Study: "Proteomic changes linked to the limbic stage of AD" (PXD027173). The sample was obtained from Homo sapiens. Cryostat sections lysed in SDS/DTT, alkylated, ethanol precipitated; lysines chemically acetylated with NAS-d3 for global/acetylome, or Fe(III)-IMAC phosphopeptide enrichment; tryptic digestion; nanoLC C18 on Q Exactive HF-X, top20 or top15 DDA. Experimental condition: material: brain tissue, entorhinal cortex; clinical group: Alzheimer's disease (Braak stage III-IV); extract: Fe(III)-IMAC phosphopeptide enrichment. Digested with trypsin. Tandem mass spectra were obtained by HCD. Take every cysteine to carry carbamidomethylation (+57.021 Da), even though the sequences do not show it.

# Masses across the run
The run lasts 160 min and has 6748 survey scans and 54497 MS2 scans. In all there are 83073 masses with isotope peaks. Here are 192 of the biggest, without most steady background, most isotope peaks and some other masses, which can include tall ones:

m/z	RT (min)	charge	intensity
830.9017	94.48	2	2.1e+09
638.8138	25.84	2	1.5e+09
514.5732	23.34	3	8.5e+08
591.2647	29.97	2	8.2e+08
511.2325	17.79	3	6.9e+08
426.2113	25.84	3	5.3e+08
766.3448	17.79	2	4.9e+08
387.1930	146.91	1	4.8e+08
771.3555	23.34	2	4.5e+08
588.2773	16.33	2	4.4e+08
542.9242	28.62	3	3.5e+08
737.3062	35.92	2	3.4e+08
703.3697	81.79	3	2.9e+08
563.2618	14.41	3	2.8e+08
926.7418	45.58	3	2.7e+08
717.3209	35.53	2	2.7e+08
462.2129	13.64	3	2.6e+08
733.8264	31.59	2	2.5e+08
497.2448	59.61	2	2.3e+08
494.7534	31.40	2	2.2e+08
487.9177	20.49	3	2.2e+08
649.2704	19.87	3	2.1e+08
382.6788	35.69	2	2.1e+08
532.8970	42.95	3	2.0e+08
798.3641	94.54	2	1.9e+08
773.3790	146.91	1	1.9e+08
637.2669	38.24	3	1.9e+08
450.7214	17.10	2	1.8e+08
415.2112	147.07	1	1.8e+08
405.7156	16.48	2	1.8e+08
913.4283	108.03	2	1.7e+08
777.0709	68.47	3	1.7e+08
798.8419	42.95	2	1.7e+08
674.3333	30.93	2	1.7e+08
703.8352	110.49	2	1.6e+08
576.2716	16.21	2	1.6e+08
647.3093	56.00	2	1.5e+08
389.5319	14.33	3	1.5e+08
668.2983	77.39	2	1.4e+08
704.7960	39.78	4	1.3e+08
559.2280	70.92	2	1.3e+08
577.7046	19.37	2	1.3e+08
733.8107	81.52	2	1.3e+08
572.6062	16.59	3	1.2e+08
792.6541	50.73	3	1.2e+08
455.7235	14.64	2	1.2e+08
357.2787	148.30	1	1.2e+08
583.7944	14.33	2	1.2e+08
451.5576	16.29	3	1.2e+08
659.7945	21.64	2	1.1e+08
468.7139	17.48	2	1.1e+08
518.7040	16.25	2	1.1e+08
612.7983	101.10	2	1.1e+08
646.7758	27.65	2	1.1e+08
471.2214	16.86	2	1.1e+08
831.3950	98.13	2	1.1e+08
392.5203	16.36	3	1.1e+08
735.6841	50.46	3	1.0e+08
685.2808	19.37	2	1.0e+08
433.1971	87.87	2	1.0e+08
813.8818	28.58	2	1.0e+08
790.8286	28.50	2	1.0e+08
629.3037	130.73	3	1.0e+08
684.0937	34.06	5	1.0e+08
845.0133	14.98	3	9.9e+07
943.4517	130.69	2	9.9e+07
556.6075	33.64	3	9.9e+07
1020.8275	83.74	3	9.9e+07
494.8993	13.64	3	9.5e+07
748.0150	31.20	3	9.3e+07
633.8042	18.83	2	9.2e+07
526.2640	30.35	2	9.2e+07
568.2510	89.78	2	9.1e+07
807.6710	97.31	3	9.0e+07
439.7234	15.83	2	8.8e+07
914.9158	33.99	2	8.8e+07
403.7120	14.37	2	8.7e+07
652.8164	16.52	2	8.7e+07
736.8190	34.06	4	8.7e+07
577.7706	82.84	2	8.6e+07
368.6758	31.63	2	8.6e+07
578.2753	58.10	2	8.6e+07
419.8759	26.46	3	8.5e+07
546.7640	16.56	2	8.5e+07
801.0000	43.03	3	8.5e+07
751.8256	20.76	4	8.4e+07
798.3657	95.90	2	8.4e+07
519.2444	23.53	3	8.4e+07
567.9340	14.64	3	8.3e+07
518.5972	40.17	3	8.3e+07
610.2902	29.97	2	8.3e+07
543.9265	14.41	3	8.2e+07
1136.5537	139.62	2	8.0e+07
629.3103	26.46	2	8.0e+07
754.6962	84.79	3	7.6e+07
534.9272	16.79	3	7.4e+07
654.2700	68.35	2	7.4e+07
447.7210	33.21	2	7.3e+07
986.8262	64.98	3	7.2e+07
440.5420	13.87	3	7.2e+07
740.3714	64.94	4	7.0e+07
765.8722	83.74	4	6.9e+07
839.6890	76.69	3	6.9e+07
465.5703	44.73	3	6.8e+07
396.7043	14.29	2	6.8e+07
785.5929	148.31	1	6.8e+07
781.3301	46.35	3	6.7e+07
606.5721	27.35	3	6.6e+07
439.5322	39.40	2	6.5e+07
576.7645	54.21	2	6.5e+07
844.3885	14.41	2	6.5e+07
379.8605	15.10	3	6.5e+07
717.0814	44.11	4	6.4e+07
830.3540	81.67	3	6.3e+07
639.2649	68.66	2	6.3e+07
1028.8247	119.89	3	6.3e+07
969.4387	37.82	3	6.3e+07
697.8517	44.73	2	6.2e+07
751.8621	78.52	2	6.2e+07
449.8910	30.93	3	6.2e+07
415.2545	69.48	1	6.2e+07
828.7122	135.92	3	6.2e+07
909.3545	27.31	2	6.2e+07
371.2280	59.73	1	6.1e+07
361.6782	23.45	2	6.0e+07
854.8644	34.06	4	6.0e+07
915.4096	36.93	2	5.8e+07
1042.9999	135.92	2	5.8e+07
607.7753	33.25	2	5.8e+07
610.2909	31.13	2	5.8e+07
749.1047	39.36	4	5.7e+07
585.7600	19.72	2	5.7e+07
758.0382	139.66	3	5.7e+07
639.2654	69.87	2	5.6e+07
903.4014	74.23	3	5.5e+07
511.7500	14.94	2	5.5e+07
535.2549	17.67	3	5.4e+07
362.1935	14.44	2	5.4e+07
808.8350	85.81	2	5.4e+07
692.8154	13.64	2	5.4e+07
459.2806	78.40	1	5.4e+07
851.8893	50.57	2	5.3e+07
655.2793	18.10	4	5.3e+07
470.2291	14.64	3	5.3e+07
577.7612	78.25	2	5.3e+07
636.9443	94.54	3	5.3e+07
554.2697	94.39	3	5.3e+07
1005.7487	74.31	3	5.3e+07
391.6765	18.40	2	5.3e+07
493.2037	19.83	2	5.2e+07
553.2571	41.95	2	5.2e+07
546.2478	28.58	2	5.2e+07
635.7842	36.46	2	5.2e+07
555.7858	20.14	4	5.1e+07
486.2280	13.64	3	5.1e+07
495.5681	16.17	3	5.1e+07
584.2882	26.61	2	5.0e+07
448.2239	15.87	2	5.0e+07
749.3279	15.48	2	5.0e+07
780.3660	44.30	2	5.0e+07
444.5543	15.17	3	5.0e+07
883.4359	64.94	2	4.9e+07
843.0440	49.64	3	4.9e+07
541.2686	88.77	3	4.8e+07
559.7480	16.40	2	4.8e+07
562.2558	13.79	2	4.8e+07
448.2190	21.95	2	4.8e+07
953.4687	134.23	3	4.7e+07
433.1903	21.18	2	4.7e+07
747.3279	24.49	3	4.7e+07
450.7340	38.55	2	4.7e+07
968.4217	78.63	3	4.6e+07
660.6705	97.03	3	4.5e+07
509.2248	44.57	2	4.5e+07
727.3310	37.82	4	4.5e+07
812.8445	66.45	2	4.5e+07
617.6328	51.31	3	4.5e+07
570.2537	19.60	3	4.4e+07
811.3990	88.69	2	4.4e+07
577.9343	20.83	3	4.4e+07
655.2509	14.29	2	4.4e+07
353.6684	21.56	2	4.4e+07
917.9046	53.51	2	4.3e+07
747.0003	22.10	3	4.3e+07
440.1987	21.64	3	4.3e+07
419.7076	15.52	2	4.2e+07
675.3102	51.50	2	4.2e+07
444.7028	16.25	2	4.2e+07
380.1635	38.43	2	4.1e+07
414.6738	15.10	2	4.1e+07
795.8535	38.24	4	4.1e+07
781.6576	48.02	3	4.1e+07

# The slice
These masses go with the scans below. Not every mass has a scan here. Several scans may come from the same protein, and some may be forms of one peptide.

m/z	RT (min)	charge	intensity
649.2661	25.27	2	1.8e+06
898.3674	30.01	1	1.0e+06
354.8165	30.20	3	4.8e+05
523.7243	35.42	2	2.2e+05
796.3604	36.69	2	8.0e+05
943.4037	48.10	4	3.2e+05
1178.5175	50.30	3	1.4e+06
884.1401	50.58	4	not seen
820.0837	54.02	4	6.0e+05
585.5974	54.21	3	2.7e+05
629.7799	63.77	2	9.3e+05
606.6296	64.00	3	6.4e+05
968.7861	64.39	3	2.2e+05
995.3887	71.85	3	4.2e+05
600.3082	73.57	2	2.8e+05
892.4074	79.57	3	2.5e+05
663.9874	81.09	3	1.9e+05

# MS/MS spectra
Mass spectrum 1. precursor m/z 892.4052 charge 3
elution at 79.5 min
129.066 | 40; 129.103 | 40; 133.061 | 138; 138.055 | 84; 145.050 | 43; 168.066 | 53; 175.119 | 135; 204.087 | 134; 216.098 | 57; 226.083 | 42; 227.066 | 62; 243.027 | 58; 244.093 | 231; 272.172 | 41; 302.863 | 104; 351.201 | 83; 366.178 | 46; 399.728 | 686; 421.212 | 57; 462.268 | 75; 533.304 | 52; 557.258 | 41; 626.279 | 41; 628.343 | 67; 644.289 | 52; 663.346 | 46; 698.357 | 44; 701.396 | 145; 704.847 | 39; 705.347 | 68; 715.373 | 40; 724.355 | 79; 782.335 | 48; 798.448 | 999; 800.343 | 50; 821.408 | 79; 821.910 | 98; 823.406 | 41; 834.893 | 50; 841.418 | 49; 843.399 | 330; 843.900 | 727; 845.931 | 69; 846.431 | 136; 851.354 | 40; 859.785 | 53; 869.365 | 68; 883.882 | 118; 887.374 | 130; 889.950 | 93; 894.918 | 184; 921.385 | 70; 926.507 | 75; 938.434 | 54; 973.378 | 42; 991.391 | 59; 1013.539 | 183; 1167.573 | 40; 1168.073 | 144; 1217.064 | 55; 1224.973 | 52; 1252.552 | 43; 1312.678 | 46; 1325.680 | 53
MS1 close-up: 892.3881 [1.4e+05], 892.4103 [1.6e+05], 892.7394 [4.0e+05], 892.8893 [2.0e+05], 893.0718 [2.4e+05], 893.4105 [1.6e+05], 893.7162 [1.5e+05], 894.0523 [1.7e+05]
Marked peaks: y1 at 175.119 | a2 at 216.098 | b2-H2O at 226.083 | b2-NH3 at 227.066 | b2 at 244.093 | y7^2 at 351.201 | y8^2 at 399.728 | y4 at 462.268 | y5 at 533.304 | PDGSSL internal at 557.258 | y13^2 at 663.346 | y7 at 701.396 | b8-H2O at 782.335 | y8 at 798.448 | b8 at 800.343 | y17-H3PO4^2 at 845.931 | y17-H3PO4^2 isotope at 846.431 | b9-H2O at 869.365 | b9 at 887.374 | y17^2 at 894.918 | y9 at 926.507 | y18^2 at 938.434 | y10 at 1013.539 | y24-H3PO4^2 at 1167.573 | b13-H3PO4 at 1252.552 | y13 at 1325.680
Ranking: {"DQPDGSSLSPAQS[Phospho]PSQSQPPAASSLR": 0.90}

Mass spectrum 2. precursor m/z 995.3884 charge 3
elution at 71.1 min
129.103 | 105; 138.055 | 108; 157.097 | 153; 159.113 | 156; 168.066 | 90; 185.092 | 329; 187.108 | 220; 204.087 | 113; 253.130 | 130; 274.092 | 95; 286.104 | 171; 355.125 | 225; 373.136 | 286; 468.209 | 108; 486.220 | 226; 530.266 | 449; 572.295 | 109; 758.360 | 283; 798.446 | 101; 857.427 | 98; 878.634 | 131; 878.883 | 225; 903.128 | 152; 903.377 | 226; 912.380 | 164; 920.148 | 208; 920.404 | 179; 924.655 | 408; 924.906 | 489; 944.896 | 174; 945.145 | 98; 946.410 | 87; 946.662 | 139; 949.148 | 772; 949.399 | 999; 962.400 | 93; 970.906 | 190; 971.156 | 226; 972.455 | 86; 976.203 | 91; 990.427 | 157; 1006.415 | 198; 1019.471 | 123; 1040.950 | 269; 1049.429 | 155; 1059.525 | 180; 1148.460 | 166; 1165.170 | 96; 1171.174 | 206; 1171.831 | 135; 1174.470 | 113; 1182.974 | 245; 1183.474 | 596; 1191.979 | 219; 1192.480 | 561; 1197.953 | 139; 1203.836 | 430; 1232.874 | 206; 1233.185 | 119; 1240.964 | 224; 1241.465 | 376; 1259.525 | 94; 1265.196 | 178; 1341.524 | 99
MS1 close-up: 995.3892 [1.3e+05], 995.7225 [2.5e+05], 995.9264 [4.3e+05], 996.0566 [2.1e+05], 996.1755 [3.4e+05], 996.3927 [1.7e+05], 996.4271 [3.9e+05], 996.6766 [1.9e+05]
Marked peaks: y2 at 253.130 | b3-H2O at 286.104 | b4-H2O at 373.136 | b5-H2O at 486.220 | y4 at 572.295 | y6 at 758.360 | y7 at 857.427 | y17^2 at 962.400 | y8 at 972.455 | y19^2 at 1049.429 | y21-H3PO4^2 at 1148.460 | y22-H3PO4^2 at 1191.979 | y22-H3PO4^2 isotope at 1192.480 | y22^2 at 1240.964 | y22^2 isotope at 1241.465
Ranking: {"DSTSLSS[Phospho]ESSSSSSESEEEDVGEYRPH": 0.70, "DSTSLS[Phospho]SESSSSSSESEEEDVGEYRPH": 0.10, "DSTSLSSES[Phospho]SSSSSESEEEDVGEYRPH": 0.05, "none of these": 0.15}
Positional isomers that this scan does not fully resolve.

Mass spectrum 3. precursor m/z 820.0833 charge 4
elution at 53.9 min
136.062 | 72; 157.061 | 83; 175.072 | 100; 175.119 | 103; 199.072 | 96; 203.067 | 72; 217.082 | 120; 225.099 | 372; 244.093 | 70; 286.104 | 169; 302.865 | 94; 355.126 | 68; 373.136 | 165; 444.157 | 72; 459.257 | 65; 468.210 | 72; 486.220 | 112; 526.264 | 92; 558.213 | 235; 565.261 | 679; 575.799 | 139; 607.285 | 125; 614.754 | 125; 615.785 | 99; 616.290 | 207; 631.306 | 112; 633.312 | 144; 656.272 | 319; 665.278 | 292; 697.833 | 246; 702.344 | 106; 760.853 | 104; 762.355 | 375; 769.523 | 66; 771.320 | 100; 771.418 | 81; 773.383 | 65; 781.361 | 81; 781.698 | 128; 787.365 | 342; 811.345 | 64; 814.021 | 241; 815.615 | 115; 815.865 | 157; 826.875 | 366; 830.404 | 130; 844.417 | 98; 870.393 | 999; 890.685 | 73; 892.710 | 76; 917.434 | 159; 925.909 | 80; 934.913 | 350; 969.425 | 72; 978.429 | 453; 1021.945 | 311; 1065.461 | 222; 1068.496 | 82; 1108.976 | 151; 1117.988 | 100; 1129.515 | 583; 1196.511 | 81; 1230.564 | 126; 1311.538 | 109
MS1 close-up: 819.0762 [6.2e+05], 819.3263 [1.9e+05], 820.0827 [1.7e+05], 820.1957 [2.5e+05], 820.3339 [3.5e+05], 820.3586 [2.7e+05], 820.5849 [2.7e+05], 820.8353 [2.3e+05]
Marked peaks: a2 at 175.072 | y1 at 175.119 | SE-H2O internal at 199.072 | b2 at 203.067 | SE internal at 217.082 | b3-H2O at 286.104 | b4-H3PO4 at 373.136 | b5-H3PO4 at 486.220 | y8^2 at 526.264 | y9^2 at 575.799 | y10^2 at 633.312 | y11^2 at 697.833 | y12^2 at 762.355 | y13^2 at 826.875 | y14^2 at 870.393 | y15-H2O^2 at 925.909 | y15^2 at 934.913 | y16-H2O^2 at 969.425 | y16^2 at 978.429 | y17^2 at 1021.945 | y18^2 at 1065.461 | y19^2 at 1108.976
Ranking: {"DSTS[Phospho]LSSESSSSSSESEEEDVGEYRPHHR": 0.20, "DSTSLSS[Phospho]ESSSSSSESEEEDVGEYRPHHR": 0.20, "DST[Phospho]SLSSESSSSSSESEEEDVGEYRPHHR": 0.15, "DSTSLS[Phospho]SESSSSSSESEEEDVGEYRPHHR": 0.15, "none of these": 0.30}
Positional isomers that this scan does not fully resolve.

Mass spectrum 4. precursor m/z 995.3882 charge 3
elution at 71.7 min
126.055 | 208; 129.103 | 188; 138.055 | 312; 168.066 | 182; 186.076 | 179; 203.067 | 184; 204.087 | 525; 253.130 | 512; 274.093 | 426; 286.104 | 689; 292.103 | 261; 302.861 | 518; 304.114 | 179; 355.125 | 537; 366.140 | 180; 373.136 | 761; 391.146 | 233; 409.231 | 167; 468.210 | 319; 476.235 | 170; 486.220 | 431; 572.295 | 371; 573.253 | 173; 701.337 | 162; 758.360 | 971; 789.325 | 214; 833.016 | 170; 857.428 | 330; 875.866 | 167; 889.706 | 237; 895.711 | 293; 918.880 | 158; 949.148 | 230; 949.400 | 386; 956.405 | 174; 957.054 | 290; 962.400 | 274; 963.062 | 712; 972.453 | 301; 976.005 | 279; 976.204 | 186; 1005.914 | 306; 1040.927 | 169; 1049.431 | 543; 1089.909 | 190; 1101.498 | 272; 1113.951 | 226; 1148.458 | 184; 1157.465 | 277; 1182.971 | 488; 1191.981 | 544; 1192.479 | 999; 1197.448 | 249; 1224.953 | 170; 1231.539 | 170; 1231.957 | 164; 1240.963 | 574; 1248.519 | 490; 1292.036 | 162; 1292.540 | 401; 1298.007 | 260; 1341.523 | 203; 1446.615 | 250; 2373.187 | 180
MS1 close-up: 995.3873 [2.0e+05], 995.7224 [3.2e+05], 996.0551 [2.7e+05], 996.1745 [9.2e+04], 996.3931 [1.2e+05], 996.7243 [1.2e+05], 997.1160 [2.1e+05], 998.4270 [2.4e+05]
Marked peaks: b2 at 203.067 | y2 at 253.130 | b3-H2O at 286.104 | b3 at 304.114 | b4-H2O at 373.136 | b4 at 391.146 | y3 at 409.231 | b5-H2O at 486.220 | y4 at 572.295 | b6-H2O at 573.253 | y5 at 701.337 | y6 at 758.360 | b8-H3PO4 at 789.325 | y7 at 857.428 | y16^2 at 918.880 | y17^2 at 962.400 | y8 at 972.453 | y18^2 at 1005.914 | y19^2 at 1049.431 | y9 at 1101.498 | y20^2 at 1113.951 | y21-H3PO4^2 at 1148.458 | y22-H3PO4^2 at 1191.981 | y22-H3PO4^2 isotope at 1192.479 | y21^2 at 1197.448 | y22-H2O^2 at 1231.957 | y22^2 at 1240.963 | y23-H3PO4^2 at 1248.519 | y24-H3PO4^2 at 1292.036 | y24-H3PO4^2 isotope at 1292.540 | y12 at 1446.615
Ranking: {"DSTSLSS[Phospho]ESSSSSSESEEEDVGEYRPH": 0.95}

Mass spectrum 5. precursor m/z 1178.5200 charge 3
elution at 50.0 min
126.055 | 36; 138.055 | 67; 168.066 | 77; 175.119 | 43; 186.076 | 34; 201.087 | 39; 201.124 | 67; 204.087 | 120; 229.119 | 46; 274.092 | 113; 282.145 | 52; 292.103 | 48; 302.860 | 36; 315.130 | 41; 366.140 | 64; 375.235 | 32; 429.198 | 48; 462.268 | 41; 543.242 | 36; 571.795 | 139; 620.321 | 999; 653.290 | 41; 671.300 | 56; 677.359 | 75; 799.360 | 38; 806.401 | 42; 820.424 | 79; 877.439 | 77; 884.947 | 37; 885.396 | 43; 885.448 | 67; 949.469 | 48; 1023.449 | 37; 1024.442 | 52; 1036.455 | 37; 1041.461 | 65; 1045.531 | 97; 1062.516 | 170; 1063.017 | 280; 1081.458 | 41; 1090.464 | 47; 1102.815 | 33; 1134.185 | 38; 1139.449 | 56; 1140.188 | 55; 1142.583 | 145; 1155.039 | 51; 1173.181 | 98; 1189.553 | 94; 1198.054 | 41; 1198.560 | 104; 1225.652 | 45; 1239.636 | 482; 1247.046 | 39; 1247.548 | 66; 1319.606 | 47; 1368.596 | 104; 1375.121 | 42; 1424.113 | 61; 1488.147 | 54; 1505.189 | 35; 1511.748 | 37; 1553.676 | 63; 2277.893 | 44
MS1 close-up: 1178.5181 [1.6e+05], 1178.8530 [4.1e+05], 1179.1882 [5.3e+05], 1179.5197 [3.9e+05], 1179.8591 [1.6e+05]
Marked peaks: y1 at 175.119 | AE internal at 201.087 | a2 at 201.124 | b2 at 229.119 | b3-H2O at 282.145 | AEN internal at 315.130 | y3 at 375.235 | b4 at 429.198 | y4 at 462.268 | b5 at 543.242 | y11^2 at 571.795 | y12^2 at 620.321 | b6-H2O at 653.290 | b6 at 671.300 | y6 at 677.359 | b7 at 799.360 | y7 at 806.401 | y16^2 at 820.424 | y8 at 877.439 | y17^2 at 884.947 | y17^2 isotope at 885.448 | y18^2 at 949.469 | b9-H2O at 1023.449 | b9-NH3 at 1024.442 | b9 at 1041.461 | y10 at 1045.531 | y20^2 at 1062.516 | y20^2 isotope at 1063.017 | b20-NH3^2 at 1139.449 | y11 at 1142.583 | y23-H3PO4^2 at 1198.054 | y23-H3PO4^2 isotope at 1198.560 | y12 at 1239.636 | y23^2 at 1247.046 | y23^2 isotope at 1247.548 | y15 at 1511.748 | b20-NH3 at 2277.893
Ranking: {"EVAENQQNQSS[Phospho]DPEEEKGSQPPPAAESQSSLR": 0.70, "EVAENQQNQS[Phospho]SDPEEEKGSQPPPAAESQSSLR": 0.30}
Positional isomers that this scan does not fully resolve.

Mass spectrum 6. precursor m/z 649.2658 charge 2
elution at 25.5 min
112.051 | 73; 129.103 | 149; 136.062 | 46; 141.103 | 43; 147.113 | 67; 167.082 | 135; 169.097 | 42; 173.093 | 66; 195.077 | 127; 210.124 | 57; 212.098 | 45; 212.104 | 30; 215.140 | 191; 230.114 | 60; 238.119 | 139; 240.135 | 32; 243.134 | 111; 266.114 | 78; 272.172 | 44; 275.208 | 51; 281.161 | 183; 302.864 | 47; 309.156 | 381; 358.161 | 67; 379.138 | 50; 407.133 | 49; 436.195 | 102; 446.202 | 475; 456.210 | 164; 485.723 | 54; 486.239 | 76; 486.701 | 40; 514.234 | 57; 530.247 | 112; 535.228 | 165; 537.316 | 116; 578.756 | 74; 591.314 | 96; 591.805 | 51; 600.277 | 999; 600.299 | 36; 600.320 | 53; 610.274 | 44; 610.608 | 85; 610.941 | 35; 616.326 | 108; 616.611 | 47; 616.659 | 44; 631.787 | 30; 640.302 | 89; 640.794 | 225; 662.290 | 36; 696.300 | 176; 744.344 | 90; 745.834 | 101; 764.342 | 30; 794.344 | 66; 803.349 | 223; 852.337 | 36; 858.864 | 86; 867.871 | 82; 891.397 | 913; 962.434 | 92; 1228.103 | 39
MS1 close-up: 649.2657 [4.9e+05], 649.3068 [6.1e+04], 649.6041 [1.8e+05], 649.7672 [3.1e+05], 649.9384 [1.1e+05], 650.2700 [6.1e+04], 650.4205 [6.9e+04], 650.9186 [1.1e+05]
Marked peaks: PA-CO internal at 141.103 | PA internal at 169.097 | y2 at 173.093 | y3-H2O at 212.104 | y3 at 230.114 | b3-H3PO4 at 238.119 | b4-H3PO4 at 309.156 | a4 at 379.138 | b4 at 407.133 | PGSGH internal at 436.195 | y10^2 at 446.202 | y5 at 456.210 | b11-H3PO4^2 at 485.723 | b12-H3PO4^2 at 514.234 | y12^2 at 530.247 | prec-H3PO4^2 at 600.277 | b9-H3PO4 at 744.344 | y9 at 794.344 | y10 at 891.397 | y11 at 962.434
Ranking: {"AS[Phospho]PAPGSGHPEGPG": 0.99}

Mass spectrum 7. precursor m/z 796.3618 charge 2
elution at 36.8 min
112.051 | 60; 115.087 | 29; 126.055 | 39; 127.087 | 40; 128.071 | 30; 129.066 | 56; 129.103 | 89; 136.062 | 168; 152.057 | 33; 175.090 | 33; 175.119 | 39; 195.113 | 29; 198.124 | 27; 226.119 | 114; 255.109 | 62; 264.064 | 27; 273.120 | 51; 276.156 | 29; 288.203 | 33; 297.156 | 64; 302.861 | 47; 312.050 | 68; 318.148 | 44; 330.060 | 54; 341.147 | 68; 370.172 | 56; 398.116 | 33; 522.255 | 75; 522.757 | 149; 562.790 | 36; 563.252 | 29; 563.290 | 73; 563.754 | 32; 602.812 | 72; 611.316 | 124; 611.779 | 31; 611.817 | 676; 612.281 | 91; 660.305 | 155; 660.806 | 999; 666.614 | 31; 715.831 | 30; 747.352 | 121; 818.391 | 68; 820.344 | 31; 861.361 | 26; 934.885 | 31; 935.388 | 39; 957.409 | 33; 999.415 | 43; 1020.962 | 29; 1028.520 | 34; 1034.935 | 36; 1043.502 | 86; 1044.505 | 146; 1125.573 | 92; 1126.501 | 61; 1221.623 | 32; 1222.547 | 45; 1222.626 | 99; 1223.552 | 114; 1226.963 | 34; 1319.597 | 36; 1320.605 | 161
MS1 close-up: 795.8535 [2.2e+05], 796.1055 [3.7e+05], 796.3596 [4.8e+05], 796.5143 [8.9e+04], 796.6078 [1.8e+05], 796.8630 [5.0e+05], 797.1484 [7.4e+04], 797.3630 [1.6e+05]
Marked peaks: y1 at 175.119 | b3-H2O at 255.109 | b3 at 273.120 | y2 at 288.203 | b4 at 370.172 | y11-H3PO4^2 at 562.790 | y10^2 at 563.252 | y10^2 isotope at 563.754 | y12-H3PO4^2 at 611.316 | y11^2 at 611.779 | y12^2 at 660.305 | y8 at 957.409 | y12-H3PO4 at 1221.623 | y11 at 1222.547 | y12 at 1319.597
Ranking: {"GSQPPPAAES[Phospho]QSSLR": 0.45, "GSQPPPAAESQSS[Phospho]LR": 0.25, "GSQPPPAAESQS[Phospho]SLR": 0.20}
Positional isomers that this scan does not fully resolve.

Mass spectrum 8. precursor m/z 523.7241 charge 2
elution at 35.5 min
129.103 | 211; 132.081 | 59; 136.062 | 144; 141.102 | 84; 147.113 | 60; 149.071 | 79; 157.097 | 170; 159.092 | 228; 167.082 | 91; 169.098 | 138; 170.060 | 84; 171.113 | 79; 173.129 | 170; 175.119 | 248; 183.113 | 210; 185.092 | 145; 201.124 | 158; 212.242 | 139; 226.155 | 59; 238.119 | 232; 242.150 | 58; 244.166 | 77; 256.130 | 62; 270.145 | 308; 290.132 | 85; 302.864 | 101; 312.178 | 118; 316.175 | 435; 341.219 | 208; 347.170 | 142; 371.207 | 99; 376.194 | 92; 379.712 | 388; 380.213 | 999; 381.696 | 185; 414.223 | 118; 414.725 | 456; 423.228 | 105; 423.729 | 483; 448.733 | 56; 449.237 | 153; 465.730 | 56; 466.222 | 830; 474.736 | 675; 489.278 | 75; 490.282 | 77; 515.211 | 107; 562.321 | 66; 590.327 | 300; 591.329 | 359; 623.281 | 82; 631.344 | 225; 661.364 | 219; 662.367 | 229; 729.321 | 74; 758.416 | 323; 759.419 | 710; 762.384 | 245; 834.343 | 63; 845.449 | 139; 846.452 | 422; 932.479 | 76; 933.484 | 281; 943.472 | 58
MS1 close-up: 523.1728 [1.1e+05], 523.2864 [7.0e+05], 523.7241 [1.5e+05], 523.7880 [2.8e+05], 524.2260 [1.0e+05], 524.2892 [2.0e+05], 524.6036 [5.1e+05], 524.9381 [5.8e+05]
Marked peaks: imm W at 159.092 | y1 at 175.119 | a2 at 290.132 | y2 at 312.178 | y5-H3PO4^2 at 316.175 | y6-H3PO4^2 at 381.696 | y3 at 449.237 | prec-H3PO4^2 at 474.736 | prec-NH3^2 at 515.211 | y4 at 562.321 | y5-H3PO4 at 631.344 | y5 at 729.321 | y6-H3PO4 at 762.384
Ranking: {"WMS[Phospho]LHHR": 0.99}
Likely co-fragmented peptide: LSSPATLNSR, 2+, precursor 523.29. Ions: b2 at 201.124 | y3 at 376.194 | y4 at 489.278 | y5 at 590.327 | y6 at 661.364 | y7 at 758.416 | y8 at 845.449 | y9 at 932.479

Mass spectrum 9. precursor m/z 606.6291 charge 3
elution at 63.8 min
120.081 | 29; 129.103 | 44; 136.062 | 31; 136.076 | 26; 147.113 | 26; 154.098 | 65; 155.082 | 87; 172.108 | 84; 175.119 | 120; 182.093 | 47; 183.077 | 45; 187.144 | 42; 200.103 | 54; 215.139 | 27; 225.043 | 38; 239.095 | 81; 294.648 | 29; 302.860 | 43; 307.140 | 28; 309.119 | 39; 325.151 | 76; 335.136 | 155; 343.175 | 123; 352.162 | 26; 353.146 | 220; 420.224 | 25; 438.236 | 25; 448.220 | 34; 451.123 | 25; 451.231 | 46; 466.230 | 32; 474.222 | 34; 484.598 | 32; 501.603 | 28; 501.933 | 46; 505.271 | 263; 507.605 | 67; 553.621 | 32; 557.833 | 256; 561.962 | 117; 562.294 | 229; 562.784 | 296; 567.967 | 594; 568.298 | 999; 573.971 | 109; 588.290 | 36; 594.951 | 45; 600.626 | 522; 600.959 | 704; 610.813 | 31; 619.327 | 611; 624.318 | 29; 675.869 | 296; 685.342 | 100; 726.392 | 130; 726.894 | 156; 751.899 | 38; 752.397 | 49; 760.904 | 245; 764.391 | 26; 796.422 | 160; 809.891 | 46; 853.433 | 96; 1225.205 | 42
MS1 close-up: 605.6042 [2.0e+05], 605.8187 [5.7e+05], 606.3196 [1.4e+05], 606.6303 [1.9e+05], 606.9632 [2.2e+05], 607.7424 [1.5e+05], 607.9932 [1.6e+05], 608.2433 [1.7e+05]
Marked peaks: imm F at 120.081 | a2 at 172.108 | y1 at 175.119 | b2-H2O at 182.093 | b2-NH3 at 183.077 | TL-CO internal at 187.144 | b2 at 200.103 | TL internal at 215.139 | y4^2 at 294.648 | y5^2 at 343.175 | b4-NH3 at 451.123 | y3 at 451.231 | b8-H2O^2 at 474.222 | y12^3 at 484.598 | y8^2 at 505.271 | y9^2 at 562.784 | prec-H3PO4^3 at 573.971 | y4 at 588.290 | prec-H2O^3 at 600.626 | prec-NH3^3 at 600.959 | y10-NH3^2 at 610.813 | y10^2 at 619.327 | y11^2 at 675.869 | y5 at 685.342 | y12^2 at 726.392 | y12^2 isotope at 726.894 | y13-H3PO4^2 at 760.904 | y14-H3PO4^2 at 796.422 | y13^2 at 809.891 | y7 at 853.433
Ranking: {"QAS[Phospho]TLIDRPAPHFER": 0.98}

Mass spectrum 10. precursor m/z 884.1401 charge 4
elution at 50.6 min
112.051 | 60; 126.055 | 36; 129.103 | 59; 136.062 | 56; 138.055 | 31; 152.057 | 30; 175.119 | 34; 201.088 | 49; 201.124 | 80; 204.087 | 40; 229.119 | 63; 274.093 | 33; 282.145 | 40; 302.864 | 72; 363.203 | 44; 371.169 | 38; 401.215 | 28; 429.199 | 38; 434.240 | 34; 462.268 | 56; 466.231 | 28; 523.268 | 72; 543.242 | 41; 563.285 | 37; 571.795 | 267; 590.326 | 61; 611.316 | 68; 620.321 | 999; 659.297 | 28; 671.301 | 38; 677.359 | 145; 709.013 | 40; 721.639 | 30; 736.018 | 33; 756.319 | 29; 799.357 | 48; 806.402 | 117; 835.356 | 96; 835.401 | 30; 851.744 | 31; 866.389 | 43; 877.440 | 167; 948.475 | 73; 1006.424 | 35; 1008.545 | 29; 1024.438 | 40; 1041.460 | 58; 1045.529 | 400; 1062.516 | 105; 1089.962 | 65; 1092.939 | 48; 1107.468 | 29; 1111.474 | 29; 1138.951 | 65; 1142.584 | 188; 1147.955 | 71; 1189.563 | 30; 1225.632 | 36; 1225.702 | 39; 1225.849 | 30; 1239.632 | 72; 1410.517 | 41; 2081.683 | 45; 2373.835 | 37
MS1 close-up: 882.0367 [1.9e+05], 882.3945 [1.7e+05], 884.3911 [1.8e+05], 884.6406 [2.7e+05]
Marked peaks: y1 at 175.119 | AE internal at 201.088 | a2 at 201.124 | b2 at 229.119 | b3-H2O at 282.145 | PPPA internal at 363.203 | NQQ internal at 371.169 | KGSQ internal at 401.215 | b4 at 429.199 | PPPAA internal at 434.240 | y4 at 462.268 | y9-NH3^2 at 466.231 | y10^2 at 523.268 | b5 at 543.242 | y11-NH3^2 at 563.285 | y11^2 at 571.795 | y5 at 590.326 | y12-H2O^2 at 611.316 | y12^2 at 620.321 | b6 at 671.301 | y6 at 677.359 | b7 at 799.357 | y7 at 806.402 | y8 at 877.440 | y9 at 948.475 | b9-NH3 at 1024.438 | b9 at 1041.460 | y10 at 1045.529 | y20^2 at 1062.516 | b10-NH3 at 1111.474 | b20-H2O^2 at 1138.951 | y11 at 1142.584 | b20^2 at 1147.955 | y12 at 1239.632 | b12 at 1410.517
Ranking: {"EVAENQQNQSS[Phospho]DPEEEKGSQPPPAAESQSSLR": 0.55, "EVAENQQNQS[Phospho]SDPEEEKGSQPPPAAESQSSLR": 0.40}
Positional isomers that this scan does not fully resolve.

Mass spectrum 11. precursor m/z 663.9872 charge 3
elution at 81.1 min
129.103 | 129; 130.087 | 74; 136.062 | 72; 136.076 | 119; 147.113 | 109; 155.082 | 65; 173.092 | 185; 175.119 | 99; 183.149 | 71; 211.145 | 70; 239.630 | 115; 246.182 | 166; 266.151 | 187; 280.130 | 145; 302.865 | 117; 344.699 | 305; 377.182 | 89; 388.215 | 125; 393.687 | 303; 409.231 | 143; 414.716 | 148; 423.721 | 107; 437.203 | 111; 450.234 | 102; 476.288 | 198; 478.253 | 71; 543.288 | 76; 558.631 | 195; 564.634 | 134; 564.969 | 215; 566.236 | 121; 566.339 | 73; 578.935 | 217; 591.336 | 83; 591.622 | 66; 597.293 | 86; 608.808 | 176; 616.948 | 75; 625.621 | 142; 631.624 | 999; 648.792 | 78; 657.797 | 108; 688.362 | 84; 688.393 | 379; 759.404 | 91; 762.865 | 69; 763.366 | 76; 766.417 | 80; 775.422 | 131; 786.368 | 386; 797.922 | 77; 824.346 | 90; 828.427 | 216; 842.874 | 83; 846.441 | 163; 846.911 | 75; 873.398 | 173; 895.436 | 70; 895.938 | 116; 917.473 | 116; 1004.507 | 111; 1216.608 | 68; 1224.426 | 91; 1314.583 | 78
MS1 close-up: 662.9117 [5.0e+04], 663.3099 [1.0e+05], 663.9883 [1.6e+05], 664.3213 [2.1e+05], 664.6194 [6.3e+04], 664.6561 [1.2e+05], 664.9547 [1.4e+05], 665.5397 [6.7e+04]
Marked peaks: a2 at 173.092 | y1 at 175.119 | PL-CO internal at 183.149 | PL internal at 211.145 | y4-H3PO4^2 at 239.630 | APP internal at 266.151 | b3-H2O at 280.130 | y6-H3PO4^2 at 344.699 | b4-H2O at 377.182 | y7-H3PO4^2 at 388.215 | y6^2 at 393.687 | y3 at 409.231 | y7^2 at 437.203 | PPAPL internal at 476.288 | y4-H3PO4 at 478.253 | y5-H3PO4 at 591.336 | y17^3 at 597.293 | y12-H3PO4^2 at 608.808 | y12-H2O^2 at 648.792 | y12^2 at 657.797 | y6-H3PO4 at 688.393 | y14^2 at 762.865 | y14^2 isotope at 763.366 | y7-H3PO4 at 775.422 | y6 at 786.368 | y16-H3PO4^2 at 797.922 | y17-H3PO4^2 at 846.441 | y16^2 at 846.911 | y7 at 873.398 | y17^2 at 895.436 | y17^2 isotope at 895.938 | y12-H3PO4 at 1216.608 | y12 at 1314.583
Ranking: {"EAPPAPLPDASASPLS[Phospho]PHR": 0.99}

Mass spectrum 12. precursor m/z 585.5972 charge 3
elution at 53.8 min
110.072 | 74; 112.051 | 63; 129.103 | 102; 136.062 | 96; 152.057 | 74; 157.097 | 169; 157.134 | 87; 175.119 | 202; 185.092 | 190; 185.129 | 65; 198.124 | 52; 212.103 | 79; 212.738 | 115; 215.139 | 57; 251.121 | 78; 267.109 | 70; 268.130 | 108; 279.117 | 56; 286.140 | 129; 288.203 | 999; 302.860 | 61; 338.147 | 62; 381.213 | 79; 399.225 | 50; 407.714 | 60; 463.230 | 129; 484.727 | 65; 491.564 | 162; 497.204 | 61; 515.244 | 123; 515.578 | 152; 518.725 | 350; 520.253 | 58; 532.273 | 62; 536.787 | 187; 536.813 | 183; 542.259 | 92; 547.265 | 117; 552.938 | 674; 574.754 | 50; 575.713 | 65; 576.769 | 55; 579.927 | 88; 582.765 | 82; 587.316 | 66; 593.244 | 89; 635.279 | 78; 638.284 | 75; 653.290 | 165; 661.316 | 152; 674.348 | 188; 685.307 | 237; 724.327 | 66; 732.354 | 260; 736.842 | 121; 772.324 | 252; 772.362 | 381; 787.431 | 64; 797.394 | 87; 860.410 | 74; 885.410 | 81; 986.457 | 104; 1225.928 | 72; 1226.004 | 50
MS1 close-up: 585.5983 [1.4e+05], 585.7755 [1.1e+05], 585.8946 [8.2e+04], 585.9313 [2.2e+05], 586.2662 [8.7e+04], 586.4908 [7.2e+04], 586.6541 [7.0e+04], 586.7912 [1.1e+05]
Marked peaks: imm H at 110.072 | a2 at 157.134 | y1 at 175.119 | b2 at 185.129 | y2 at 288.203 | b8-H3PO4^2 at 463.230 | y4-NH3 at 515.244 | y4 at 532.273 | prec-H3PO4^3 at 552.938 | prec-NH3^3 at 579.927 | y10^2 at 638.284 | y5 at 661.316 | b12-H3PO4^2 at 685.307 | y6 at 732.354 | y12-H3PO4^2 at 736.842 | y13-H3PO4^2 at 772.362 | b7-H3PO4 at 797.394 | y7 at 860.410
Ranking: {"IAS[Phospho]KYDHQAEEDLR": 0.99}

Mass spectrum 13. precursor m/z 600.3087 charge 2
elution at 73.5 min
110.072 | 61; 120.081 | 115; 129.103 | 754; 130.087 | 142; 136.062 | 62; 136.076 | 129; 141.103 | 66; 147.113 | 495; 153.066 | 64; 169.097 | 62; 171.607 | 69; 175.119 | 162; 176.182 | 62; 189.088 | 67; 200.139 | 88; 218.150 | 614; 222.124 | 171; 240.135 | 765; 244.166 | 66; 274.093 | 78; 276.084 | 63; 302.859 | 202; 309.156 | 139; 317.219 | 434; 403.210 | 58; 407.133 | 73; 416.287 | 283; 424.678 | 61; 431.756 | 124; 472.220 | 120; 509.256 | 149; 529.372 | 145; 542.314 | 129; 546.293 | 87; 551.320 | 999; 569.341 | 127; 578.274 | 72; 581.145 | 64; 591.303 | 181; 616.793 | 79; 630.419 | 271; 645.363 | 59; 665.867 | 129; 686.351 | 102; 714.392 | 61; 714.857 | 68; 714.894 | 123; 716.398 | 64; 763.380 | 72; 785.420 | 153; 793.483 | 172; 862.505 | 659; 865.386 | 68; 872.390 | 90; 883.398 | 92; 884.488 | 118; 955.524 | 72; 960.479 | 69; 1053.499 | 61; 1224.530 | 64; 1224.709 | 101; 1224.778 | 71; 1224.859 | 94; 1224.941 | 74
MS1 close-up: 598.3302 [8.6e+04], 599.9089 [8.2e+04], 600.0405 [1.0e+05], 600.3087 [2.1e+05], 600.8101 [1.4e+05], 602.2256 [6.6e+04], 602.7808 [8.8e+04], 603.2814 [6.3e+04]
Marked peaks: y1-H2O at 129.103 | y1-NH3 at 130.087 | imm Y at 136.076 | y1 at 147.113 | y2-H2O at 200.139 | y2 at 218.150 | b2-H2O at 222.124 | b2 at 240.135 | b3-H3PO4 at 309.156 | y3 at 317.219 | b3 at 407.133 | y4 at 416.287 | y8-H3PO4^2 at 431.756 | b4-H3PO4 at 472.220 | y5 at 529.372 | prec-H3PO4^2 at 551.320 | prec-H2O^2 at 591.303 | y6 at 630.419 | b6-H3PO4 at 686.351 | b7-H3PO4 at 785.420 | y7 at 793.483 | y8-H3PO4 at 862.505 | b7-H2O at 865.386 | b7 at 883.398 | b8-H3PO4 at 884.488 | b9-H3PO4 at 955.524 | y8 at 960.479 | b9 at 1053.499
Ranking: {"[Gln->pyro-Glu]-QKS[Phospho]YTLVVAK": 0.99}

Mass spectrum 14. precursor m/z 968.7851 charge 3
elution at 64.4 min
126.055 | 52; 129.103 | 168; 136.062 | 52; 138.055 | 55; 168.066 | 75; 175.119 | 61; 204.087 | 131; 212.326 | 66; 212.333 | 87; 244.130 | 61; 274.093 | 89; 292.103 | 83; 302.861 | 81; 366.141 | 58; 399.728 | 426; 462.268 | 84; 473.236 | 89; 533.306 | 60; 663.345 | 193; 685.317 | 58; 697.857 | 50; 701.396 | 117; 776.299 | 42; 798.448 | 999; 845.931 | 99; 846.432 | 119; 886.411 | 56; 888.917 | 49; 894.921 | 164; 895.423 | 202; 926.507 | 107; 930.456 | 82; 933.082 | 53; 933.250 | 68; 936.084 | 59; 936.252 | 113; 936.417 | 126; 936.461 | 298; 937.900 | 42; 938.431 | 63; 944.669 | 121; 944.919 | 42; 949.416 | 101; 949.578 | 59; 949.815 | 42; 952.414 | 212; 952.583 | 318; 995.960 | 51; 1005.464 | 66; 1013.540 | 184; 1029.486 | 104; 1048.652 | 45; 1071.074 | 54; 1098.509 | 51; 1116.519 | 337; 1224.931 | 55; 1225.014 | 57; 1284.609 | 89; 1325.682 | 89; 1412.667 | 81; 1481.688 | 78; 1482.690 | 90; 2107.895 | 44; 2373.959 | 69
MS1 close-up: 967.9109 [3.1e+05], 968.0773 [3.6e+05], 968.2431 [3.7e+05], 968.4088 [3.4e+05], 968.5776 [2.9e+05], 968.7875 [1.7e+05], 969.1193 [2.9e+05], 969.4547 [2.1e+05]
Against scan 1, this peptide measures about 229.14 Da heavier. Shared peaks include scan 1's y8, y8^2, y9, y10, y13, y13^2, y17^2 and y18^2. Shifted by that mass: that scan's b2 to 473.236 (b4 here), b8 to 1029.486 (b10 here), b9 to 1116.519 (b11 here).
Marked peaks: y1 at 175.119 | KD internal at 244.130 | y8^2 at 399.728 | y4 at 462.268 | b4 at 473.236 | y5 at 533.306 | y13^2 at 663.345 | b6 at 685.317 | y14-H3PO4^2 at 697.857 | y7 at 701.396 | y8 at 798.448 | y17-H3PO4^2 at 845.931 | y17-H3PO4^2 isotope at 846.432 | y17-NH3^2 at 886.411 | y17^2 at 894.921 | y17^2 isotope at 895.423 | y9 at 926.507 | b18-NH3^2 at 937.900 | y18^2 at 938.431 | y10 at 1013.540 | b10 at 1029.486 | b11-H2O at 1098.509 | b11 at 1116.519 | b13 at 1284.609 | y13 at 1325.682 | b14 at 1412.667 | b15-H3PO4 at 1481.688 | b15-H3PO4 isotope at 1482.690
Ranking: {"TKDQPDGSSLSPAQS[Phospho]PSQSQPPAASSLR": 0.99}

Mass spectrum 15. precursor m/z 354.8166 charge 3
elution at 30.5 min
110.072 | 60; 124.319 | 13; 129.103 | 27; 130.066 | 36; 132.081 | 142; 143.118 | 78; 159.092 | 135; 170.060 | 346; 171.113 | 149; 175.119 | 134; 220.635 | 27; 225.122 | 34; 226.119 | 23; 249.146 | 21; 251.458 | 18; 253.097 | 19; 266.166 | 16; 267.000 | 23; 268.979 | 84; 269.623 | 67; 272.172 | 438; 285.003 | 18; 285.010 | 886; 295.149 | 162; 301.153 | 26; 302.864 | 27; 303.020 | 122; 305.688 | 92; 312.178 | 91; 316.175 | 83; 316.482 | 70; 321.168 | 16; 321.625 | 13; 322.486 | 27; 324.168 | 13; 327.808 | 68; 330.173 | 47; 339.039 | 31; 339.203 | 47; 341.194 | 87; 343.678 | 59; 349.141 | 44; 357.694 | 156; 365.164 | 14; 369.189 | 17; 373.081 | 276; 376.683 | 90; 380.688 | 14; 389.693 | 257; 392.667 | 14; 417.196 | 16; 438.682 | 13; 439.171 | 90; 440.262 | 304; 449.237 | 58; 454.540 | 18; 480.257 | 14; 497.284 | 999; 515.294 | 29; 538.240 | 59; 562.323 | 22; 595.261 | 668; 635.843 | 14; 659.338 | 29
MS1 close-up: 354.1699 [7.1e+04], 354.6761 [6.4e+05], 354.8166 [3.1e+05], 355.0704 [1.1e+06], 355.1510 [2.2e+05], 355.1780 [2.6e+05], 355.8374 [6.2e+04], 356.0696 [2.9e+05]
Relative to scan 8, the neutral mass is about 15.99 Da heavier. Recurring here: scan 8's y1, y2, y3 and y4.
Marked peaks: imm H at 110.072 | imm W at 159.092 | y1 at 175.119 | y3^2 at 225.122 | y2-NH3 at 295.149 | y2 at 312.178 | y5-H3PO4^2 at 316.175 | prec-NH3^3 at 349.141 | y5^2 at 365.164 | y6-H3PO4^2 at 389.693 | y6^2 at 438.682 | y3 at 449.237 | y4 at 562.323
Ranking: {"WM[Oxidation]S[Phospho]LHHR": 0.99}

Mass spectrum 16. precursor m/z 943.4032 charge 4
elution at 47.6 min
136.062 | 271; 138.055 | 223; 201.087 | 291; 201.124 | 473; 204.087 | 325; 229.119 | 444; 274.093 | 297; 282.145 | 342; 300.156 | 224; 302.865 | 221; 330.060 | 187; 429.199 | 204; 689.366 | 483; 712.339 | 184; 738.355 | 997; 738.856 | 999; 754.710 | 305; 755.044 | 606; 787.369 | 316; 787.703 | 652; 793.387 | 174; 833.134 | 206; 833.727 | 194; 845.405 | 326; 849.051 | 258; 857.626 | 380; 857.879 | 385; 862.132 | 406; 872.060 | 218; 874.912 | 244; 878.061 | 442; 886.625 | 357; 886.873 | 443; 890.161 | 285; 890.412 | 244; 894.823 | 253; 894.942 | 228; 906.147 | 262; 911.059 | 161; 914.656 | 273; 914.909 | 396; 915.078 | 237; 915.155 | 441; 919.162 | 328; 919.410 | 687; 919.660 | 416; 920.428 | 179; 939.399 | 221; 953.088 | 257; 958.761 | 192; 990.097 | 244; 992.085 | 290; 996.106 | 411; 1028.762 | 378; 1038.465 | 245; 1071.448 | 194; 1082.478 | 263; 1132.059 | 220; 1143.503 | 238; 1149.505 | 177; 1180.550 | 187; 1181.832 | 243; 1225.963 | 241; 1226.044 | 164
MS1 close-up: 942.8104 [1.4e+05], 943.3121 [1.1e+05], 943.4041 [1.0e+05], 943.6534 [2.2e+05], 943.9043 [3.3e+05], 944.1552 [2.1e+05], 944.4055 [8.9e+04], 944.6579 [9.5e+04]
Marked peaks: a2 at 201.124 | b2 at 229.119 | b3-H2O at 282.145 | b3 at 300.156 | b4 at 429.199 | y13-H3PO4^2 at 689.366 | y19^3 at 712.339 | y13^2 at 738.355 | y13^2 isotope at 738.856 | y21^3 at 787.703 | y16^2 at 874.912 | y21-H3PO4^2 at 1132.059
Ranking: {"EVAENQQNQS[Phospho]SDPEEEKGSQ[Deamidated]PPPAAES[Phospho]QSSLRR": 0.10, "EVAENQQN[Deamidated]QS[Phospho]SDPEEEKGSQPPPAAES[Phospho]QSSLRR": 0.10, "EVAEN[Deamidated]QQNQS[Phospho]SDPEEEKGSQPPPAAES[Phospho]QSSLRR": 0.10, "none of these": 0.70}

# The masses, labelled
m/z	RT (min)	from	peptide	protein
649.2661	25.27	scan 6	AS[Phospho]PAPGSGHPEGPG	TOMM70
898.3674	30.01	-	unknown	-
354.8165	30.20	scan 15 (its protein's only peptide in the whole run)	WM[Oxidation]S[Phospho]LHHR	PAFAH1B3 (rests on one peptide)
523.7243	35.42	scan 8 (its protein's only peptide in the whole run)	WMS[Phospho]LHHR	PAFAH1B3 (rests on one peptide)
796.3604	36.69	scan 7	GSQPPPAAES[Phospho]QSSLR (site uncertain)	EPB41L2
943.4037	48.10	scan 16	EVAENQQNQS[Phospho]SDPEEEKGSQ[Deamidated]PPPAAES[Phospho]QSSLRR (only a guess)	EPB41L2, if the peptide is right
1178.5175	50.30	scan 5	EVAENQQNQSS[Phospho]DPEEEKGSQPPPAAESQSSLR (site uncertain)	EPB41L2
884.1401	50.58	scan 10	EVAENQQNQSS[Phospho]DPEEEKGSQPPPAAESQSSLR (site uncertain)	EPB41L2
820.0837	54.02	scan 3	DSTS[Phospho]LSSESSSSSSESEEEDVGEYRPHHR (only a guess)	EPB41L2, if the peptide is right
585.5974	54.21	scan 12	IAS[Phospho]KYDHQAEEDLR	CNN3
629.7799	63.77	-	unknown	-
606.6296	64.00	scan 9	QAS[Phospho]TLIDRPAPHFER	EPB41L2
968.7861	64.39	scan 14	TKDQPDGSSLSPAQS[Phospho]PSQSQPPAASSLR	MPRIP
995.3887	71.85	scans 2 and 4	DSTSLSS[Phospho]ESSSSSSESEEEDVGEYRPH	EPB41L2
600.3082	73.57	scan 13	[Gln->pyro-Glu]-QKS[Phospho]YTLVVAK	EPB41L2
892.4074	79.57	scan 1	DQPDGSSLSPAQS[Phospho]PSQSQPPAASSLR	MPRIP
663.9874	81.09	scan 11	EAPPAPLPDASASPLS[Phospho]PHR	MPRIP

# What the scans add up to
- Scans 1, 11 and 14: 3 peptides of Myosin phosphatase Rho-interacting protein (MPRIP, Q6WCQ1). These scans cover residues 210-237 and 350-368 of its 1025 residues.
- Scans 4, 5, 7, 9, 10 and 13: 5 peptides of Band 4.1-like protein 2 (EPB41L2, O43491). These scans cover residues 29-60, 85-94, 527-541 and 733-759 of its 1005 residues. Scans 2, 3 and 16 may belong here too.